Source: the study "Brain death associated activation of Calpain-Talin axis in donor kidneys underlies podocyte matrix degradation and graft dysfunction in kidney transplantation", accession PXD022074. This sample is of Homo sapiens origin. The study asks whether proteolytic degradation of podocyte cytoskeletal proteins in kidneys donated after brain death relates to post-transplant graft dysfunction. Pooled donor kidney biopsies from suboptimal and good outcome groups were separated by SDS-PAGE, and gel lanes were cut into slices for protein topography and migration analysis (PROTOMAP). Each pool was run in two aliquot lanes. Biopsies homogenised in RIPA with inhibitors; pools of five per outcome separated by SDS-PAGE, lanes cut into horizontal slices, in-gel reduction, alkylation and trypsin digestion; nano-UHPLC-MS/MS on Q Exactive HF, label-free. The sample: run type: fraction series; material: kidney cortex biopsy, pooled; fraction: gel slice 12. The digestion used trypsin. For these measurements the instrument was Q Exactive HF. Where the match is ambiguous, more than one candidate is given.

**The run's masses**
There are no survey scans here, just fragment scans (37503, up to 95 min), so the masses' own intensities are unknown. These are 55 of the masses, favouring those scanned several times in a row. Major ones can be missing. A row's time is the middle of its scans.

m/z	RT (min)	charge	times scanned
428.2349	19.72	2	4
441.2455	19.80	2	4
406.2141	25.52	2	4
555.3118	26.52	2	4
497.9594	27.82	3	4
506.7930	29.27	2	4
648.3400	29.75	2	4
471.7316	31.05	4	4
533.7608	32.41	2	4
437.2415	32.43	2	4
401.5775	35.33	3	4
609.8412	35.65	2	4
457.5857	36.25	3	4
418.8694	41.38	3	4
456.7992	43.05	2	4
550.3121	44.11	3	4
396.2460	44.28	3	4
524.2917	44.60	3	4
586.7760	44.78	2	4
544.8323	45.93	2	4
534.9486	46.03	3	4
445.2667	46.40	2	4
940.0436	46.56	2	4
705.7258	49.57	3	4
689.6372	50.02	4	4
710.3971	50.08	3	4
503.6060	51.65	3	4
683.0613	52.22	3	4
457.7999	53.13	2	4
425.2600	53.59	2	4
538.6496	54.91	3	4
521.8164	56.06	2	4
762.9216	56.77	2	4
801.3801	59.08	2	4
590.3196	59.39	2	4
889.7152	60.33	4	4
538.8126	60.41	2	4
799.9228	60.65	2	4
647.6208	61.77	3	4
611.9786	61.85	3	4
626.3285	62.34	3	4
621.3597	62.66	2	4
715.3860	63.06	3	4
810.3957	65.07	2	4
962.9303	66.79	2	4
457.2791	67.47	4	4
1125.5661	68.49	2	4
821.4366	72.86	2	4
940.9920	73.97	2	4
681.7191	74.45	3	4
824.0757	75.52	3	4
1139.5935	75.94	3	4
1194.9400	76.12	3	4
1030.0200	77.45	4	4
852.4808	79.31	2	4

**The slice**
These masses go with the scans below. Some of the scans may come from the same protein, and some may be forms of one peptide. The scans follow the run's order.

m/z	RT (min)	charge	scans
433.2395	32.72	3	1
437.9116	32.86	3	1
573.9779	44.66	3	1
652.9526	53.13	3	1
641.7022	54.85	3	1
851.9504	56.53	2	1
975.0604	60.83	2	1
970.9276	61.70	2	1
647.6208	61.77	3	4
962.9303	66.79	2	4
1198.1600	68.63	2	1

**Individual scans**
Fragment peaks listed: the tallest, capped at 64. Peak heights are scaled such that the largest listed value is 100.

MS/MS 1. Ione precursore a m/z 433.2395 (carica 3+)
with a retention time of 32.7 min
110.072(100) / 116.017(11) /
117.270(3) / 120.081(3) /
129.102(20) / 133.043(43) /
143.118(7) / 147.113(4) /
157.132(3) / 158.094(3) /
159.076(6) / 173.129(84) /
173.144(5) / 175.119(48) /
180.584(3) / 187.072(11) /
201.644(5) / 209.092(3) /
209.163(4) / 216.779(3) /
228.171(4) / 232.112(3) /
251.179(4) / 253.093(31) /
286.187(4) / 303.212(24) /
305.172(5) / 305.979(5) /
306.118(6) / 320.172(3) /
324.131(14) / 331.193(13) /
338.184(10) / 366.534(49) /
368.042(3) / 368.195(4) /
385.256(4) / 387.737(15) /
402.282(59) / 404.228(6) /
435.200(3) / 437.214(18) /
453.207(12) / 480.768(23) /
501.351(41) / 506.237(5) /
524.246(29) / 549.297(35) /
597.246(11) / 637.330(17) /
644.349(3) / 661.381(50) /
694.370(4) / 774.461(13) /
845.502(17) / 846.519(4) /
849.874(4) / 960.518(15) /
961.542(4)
Ion assignments:
y1 175.119
y2 303.212
y3 402.282
y3++ 201.644
y4 501.351
y4++ 251.179
y5 661.381
y5++ 331.193
y6 774.461
y6++ 387.737
y7 845.502
y8++ 480.768
y9++ 549.297
y9+++ 366.534
y10+++ 404.228
b3 338.184
b4 453.207
b5 524.246
b6 637.330
y1-NH3 158.094
y2-NH3 286.187
y3-NH3 385.256
y5-NH3 644.349
b3-H2O 320.172
b4-H2O 435.200
b5-H2O 506.237
a2 173.129
int. DA-CO 159.076
int. DA 187.072
int. VK 228.171
int. HD 253.093
int. HDA 324.131
int. LHDA 437.214
imm H 110.072
imm C(cam) 133.043
Putative peptide: SLHDALC(cam)VVKR, very strong, 99%

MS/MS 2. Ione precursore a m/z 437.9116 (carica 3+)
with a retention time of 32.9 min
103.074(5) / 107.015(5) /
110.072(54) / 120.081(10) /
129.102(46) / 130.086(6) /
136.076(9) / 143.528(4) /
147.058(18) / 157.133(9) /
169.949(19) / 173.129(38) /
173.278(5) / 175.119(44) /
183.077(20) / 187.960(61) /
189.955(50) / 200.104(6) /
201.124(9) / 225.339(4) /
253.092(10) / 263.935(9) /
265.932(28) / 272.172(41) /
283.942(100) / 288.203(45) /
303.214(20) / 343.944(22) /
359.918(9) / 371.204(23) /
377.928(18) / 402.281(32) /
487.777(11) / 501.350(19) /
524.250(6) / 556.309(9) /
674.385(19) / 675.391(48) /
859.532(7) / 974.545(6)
Compared with scan 1, this peptide measures about 14.02 Da heavier. Shared peaks include that scan's b5, y1, y2, y3 and y4. Moved by the same mass, divided by the ion's charge: scan 1's y5 to 675.391, y8++ to 487.777, y9++ to 556.309, y9+++ to 371.204.
Ion assignments:
y1 175.119
y2 303.214
y3 402.281
y4 501.350
y5 675.391
y8 974.545
y8++ 487.777
y9++ 556.309
y9+++ 371.204
b2 201.124
b5 524.250
a2 173.129
imm H 110.072
Putative peptide: SLHDALC(pam)VVKR, strong, 90%

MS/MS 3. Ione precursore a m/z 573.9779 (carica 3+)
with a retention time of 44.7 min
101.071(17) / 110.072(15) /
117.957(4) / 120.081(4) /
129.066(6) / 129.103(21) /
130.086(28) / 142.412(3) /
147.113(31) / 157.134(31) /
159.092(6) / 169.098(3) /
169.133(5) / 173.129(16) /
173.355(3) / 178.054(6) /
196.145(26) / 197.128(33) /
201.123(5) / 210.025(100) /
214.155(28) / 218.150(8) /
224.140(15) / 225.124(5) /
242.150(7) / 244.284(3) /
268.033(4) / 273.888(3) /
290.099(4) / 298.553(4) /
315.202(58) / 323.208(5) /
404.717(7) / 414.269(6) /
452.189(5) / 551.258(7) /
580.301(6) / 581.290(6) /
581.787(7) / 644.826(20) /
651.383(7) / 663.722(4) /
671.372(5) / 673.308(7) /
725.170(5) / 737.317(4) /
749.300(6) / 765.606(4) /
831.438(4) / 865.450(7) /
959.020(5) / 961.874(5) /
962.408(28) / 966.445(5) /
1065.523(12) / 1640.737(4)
Ion assignments:
y1 147.113
y2 218.150
y3 315.202
y4 414.269
y6 671.372
y7++ 404.717
y8 865.450
b2 242.150
y1-H2O 129.103
y1-NH3 130.086
y2-NH3 201.123
y10-H2O++ 581.290
y10-NH3++ 581.787
b2-H2O 224.140
b2-NH3 225.124
b3-H2O 323.208
b6-H2O 651.383
b10-H2O++ 580.301
b11-H2O++ 644.826
a1 101.071
a2 214.155
int. PA 169.098
int. VP-CO 169.133
int. VP 197.128
int. GHQE 452.189
imm H 110.072
imm W 159.092
Putative peptide: QLVSLQWGHQEVPAK, very strong, 99%

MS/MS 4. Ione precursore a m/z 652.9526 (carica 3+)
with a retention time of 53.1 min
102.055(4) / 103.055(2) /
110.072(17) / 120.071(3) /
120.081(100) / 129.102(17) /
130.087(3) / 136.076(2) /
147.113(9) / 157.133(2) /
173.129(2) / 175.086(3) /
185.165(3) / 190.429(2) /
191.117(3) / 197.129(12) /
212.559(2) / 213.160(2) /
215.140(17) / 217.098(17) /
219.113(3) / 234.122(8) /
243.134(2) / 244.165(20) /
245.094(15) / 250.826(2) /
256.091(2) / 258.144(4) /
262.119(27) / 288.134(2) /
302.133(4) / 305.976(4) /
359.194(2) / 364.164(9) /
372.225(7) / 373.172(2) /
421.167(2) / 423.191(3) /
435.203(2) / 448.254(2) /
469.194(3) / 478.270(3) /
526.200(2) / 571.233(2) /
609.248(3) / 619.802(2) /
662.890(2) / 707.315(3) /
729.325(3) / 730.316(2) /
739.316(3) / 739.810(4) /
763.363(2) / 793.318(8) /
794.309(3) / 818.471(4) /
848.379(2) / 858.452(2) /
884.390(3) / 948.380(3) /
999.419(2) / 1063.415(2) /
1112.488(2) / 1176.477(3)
Ion assignments:
y1 147.113
y3 423.191
y5 609.248
y7 948.380
y8 1063.415
y12++ 739.316
y14++ 848.379
b2 262.119
y1-H2O 129.102
y1-NH3 130.087
y2-H2O 258.144
y3-CH4SO 359.194
y6-H2O 793.318
y6-NH3 794.309
y7-CH4SO 884.390
y8-CH4SO 999.419
y12-CH4SO++ 707.315
y12-H2O++ 730.316
b2-NH3 245.094
a2 234.122
int. VL-CO 185.165
int. FA-CO 191.117
int. VL 213.160
int. FA 219.113
int. SDV 302.133
int. ASDV 373.172
imm E 102.055
imm H 110.072
imm F 120.081
Putative peptide: FNFASDVLDHW(ox)ADM(ox)EK, moderate, 75%

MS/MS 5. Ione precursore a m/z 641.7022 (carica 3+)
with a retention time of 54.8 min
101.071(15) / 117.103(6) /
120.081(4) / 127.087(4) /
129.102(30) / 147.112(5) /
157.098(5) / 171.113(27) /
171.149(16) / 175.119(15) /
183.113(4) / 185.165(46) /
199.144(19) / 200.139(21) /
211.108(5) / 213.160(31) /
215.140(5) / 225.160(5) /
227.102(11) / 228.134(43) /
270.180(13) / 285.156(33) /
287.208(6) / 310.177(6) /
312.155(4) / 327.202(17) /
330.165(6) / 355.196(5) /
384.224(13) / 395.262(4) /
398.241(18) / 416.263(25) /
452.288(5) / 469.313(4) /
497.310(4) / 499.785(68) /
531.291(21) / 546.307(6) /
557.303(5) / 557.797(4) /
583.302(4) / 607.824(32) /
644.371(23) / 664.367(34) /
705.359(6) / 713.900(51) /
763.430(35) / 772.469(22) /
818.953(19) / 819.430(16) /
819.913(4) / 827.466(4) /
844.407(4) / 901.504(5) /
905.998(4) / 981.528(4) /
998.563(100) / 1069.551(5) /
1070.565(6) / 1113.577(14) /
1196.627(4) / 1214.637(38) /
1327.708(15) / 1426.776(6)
Ion assignments:
y1 175.119
y3 416.263
y4 531.291
y5 644.371
y6 772.469
y7 901.504
y8 998.563
y8++ 499.785
y9 1113.577
y9++ 557.303
y10 1214.637
y10++ 607.824
y11 1327.708
y11++ 664.367
y12 1426.776
y12++ 713.900
y13++ 763.430
y14++ 827.466
b2 171.113
b3 270.180
b4 398.241
b5 497.310
y8-NH3 981.528
y10-H2O 1196.627
y14-NH3++ 818.953
a5 469.313
int. GV-CO 129.102
int. GV 157.098
int. VV-CO 171.149
int. VI-CO 185.165
int. VV 199.144
int. VQ-CO 200.139
int. VI 213.160
int. IT 215.140
int. PE 227.102
int. VQ 228.134
int. GVQ 285.156
int. ITD-H2O 312.155
int. VQV 327.202
int. ITD 330.165
int. PEK 355.196
int. GVQV 384.224
imm Q 101.071
Putative peptide: LGVQVVITDPEKLDQIR, very strong, 99%

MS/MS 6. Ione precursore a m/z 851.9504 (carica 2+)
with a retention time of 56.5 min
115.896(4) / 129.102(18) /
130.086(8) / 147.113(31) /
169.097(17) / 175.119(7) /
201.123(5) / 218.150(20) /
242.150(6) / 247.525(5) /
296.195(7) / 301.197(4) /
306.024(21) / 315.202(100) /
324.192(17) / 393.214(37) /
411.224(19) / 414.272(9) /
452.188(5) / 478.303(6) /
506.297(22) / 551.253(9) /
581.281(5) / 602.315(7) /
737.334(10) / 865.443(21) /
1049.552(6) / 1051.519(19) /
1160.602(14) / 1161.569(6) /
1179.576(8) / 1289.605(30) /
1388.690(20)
Compared with scan 3, the neutral mass is about 17.03 Da lighter. Recurring here: scan 3's y1, y2, y3, y4 and y8.
Ion assignments:
y1 147.113
y2 218.150
y3 315.202
y4 414.272
y8 865.443
y9 1051.519
y10 1179.576
b3 324.192
b4 411.224
b10 1160.602
b11 1289.605
b12 1388.690
y1-H2O 129.102
y1-NH3 130.086
y2-NH3 201.123
y10-H2O 1161.569
b4-H2O 393.214
b5-H2O 506.297
a3 296.195
int. PA 169.097
int. LQ 242.150
int. GHQE 452.188
Putative peptide: (pyro)-QLVSLQWGHQEVPAK, very strong, 99%

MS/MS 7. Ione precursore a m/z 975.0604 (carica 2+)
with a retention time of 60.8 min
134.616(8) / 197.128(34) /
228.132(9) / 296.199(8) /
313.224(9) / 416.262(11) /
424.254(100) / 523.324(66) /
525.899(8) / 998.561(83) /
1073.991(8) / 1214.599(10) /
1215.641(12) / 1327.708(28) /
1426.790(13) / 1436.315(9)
Ion assignments:
y3 416.262
y8 998.561
y12 1426.790
b2 197.128
b3 296.199
b4 424.254
b5 523.324
int. VQ 228.132
Putative peptide: (+26)-LGVQVVITDPEKLDQIR, weak, 40%

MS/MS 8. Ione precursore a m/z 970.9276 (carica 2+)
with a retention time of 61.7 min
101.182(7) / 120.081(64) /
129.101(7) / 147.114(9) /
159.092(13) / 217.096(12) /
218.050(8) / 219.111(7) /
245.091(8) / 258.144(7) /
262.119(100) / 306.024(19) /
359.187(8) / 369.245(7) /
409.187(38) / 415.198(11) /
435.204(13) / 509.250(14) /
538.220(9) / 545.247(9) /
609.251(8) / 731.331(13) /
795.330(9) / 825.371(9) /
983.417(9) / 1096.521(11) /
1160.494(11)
Ion assignments:
y1 147.114
y4 538.220
y5 609.251
y6 795.330
y9 1160.494
y12++ 731.331
b2 262.119
b3 409.187
y1-H2O 129.101
y2-H2O 258.144
y8-CH4SO 983.417
b2-NH3 245.091
int. FA 219.111
imm F 120.081
imm W 159.092
Putative peptide: FNFASDVLDHWADM(ox)EK, very strong, 99%

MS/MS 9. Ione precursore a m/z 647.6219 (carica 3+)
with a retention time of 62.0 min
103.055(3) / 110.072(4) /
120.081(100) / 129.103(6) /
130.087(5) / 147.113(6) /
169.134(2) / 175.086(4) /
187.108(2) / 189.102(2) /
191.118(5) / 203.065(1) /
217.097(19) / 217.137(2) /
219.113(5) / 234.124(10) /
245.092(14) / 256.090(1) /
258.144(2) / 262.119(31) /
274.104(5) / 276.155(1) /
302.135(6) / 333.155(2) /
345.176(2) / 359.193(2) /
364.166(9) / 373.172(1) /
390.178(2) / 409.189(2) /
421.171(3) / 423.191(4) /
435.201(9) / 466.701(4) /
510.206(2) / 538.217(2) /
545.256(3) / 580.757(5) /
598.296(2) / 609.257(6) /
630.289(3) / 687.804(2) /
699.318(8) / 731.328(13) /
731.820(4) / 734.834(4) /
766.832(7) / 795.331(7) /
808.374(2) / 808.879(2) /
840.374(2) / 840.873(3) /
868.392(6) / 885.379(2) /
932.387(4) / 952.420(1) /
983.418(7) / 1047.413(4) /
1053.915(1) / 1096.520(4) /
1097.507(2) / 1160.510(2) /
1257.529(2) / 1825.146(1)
The same neutral mass as scan 8, at another charge and at about the same time. Recurring here: that scan's b2, b3, y1, y4, y5, y6, y9 and y12++.
Ion assignments:
y1 147.113
y2 276.155
y3 423.191
y4 538.217
y5 609.257
y6 795.331
y7 932.387
y7++ 466.701
y8 1047.413
y9 1160.510
y9++ 580.757
y10++ 630.289
y11++ 687.804
y12++ 731.328
y13++ 766.832
y14++ 840.374
b2 262.119
b3 409.189
y1-H2O 129.103
y1-NH3 130.087
y2-H2O 258.144
y3-CH4SO 359.193
y5-CH4SO 545.256
y7-CH4SO 868.392
y8-CH4SO 983.418
y10-CH4SO++ 598.296
y12-CH4SO++ 699.318
y14-CH4SO++ 808.374
b2-NH3 245.092
a2 234.124
int. FA-CO 191.118
int. SD 203.065
int. FA 219.113
int. ASD 274.104
int. SDV 302.135
int. NFA 333.155
int. ASDV 373.172
int. FASD 421.171
int. DHWA 510.206
imm H 110.072
imm F 120.081
y14-CH4SO++ iso1 808.879
y14++ iso1 840.873
Putative peptide: FNFASDVLDHWADM(ox)EK, very strong, 99%

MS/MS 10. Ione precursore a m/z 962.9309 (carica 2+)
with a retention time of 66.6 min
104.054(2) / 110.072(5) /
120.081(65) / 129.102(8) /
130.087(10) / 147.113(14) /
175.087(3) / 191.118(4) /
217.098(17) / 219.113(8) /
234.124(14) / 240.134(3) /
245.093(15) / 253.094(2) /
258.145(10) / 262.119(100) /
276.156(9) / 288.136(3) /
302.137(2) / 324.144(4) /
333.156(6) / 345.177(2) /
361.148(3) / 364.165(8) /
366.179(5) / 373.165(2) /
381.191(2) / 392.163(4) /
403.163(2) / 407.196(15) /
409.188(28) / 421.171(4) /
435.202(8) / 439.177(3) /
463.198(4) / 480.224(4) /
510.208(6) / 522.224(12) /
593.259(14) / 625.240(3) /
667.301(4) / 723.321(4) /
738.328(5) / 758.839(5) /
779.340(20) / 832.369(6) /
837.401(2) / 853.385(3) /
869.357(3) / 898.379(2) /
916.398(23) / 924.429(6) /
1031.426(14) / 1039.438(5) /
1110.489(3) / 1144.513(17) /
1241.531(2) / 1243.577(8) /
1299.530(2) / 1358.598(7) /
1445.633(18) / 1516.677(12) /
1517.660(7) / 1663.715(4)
Against scan 8, the neutral mass is about 15.99 Da lighter. Shared peaks include scan 8's b2, b3 and y1. Shifted by that mass, divided by the ion's charge: scan 8's y4 to 522.224, y5 to 593.259, y6 to 779.340, y9 to 1144.513, y12++ to 723.321.
Ion assignments:
y1 147.113
y2 276.156
y3 407.196
y4 522.224
y5 593.259
y6 779.340
y7 916.398
y8 1031.426
y9 1144.513
y10 1243.577
y11 1358.598
y12 1445.633
y12++ 723.321
y13 1516.677
y13++ 758.839
y14++ 832.369
b2 262.119
b3 409.188
b4 480.224
y1-H2O 129.102
y1-NH3 130.087
y2-H2O 258.145
y7-H2O 898.379
b2-NH3 245.093
b3-NH3 392.163
b4-NH3 463.198
a2 234.124
a3 381.191
int. FA-CO 191.118
int. FA 219.113
int. DH 253.094
int. SDV 302.137
int. HW 324.144
int. NFA 333.156
int. LDH 366.179
int. FASD 421.171
int. DHWA 510.208
imm M 104.054
imm H 110.072
imm F 120.081
Putative peptide: FNFASDVLDHWADMEK, very strong, 99%

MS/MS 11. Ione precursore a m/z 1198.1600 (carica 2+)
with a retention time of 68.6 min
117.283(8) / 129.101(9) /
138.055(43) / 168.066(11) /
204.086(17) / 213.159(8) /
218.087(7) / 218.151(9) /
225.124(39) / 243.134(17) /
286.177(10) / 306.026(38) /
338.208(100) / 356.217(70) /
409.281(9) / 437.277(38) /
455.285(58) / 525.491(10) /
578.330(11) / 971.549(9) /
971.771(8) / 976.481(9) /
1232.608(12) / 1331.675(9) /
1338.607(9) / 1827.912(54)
Ion assignments:
y2 218.151
y9 976.481
y12 1232.608
y13 1331.675
b2 243.134
b3 356.217
b4 455.285
y1-H2O 129.101
b2-H2O 225.124
b3-H2O 338.208
b4-H2O 437.277
int. LV 213.159
int. TLA 286.177
Putative peptide: (ac)-SLLVIPNTLAVNAAQDSTDLVAK, weak, 40%

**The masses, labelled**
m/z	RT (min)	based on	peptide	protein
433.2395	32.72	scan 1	SLHDALC(cam)VVKR	TCP1
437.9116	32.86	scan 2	SLHDALC(pam)VVKR	TCP1
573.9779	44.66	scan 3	QLVSLQWGHQEVPAK	ACSM2B (or a close relative)
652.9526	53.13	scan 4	FNFASDVLDHW(ox)ADM(ox)EK (uncertain)	ACSM2B (or a close relative), if the peptide is right
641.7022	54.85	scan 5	LGVQVVITDPEKLDQIR	TCP1
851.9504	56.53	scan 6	(pyro)-QLVSLQWGHQEVPAK	ACSM2B (or a close relative)
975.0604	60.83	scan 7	(+26)-LGVQVVITDPEKLDQIR (only a guess)	TCP1, if the peptide is right
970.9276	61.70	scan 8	FNFASDVLDHWADM(ox)EK	ACSM2B (or a close relative)
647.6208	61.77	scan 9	FNFASDVLDHWADM(ox)EK	ACSM2B (or a close relative)
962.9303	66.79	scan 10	FNFASDVLDHWADMEK	ACSM2B (or a close relative)
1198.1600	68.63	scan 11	(ac)-SLLVIPNTLAVNAAQDSTDLVAK (only a guess)	TCP1, if the peptide is right

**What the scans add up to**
- Scans 1, 2 and 5: 2 peptides of T-complex protein 1 subunit alpha (TCP1, P17987). These scans cover residues 248-264 and 391-401 of its 556 residues. Scans 7 and 11 may belong here too.
- Scans 3, 6, 8, 9 and 10: 2 peptides of Acyl-coenzyme A synthetase ACSM2B, mitochondrial (ACSM2B, Q68CK6). These scans cover residues 29-59 of its 577 residues. Each could also come from a close relative. Scan 4 may belong here too.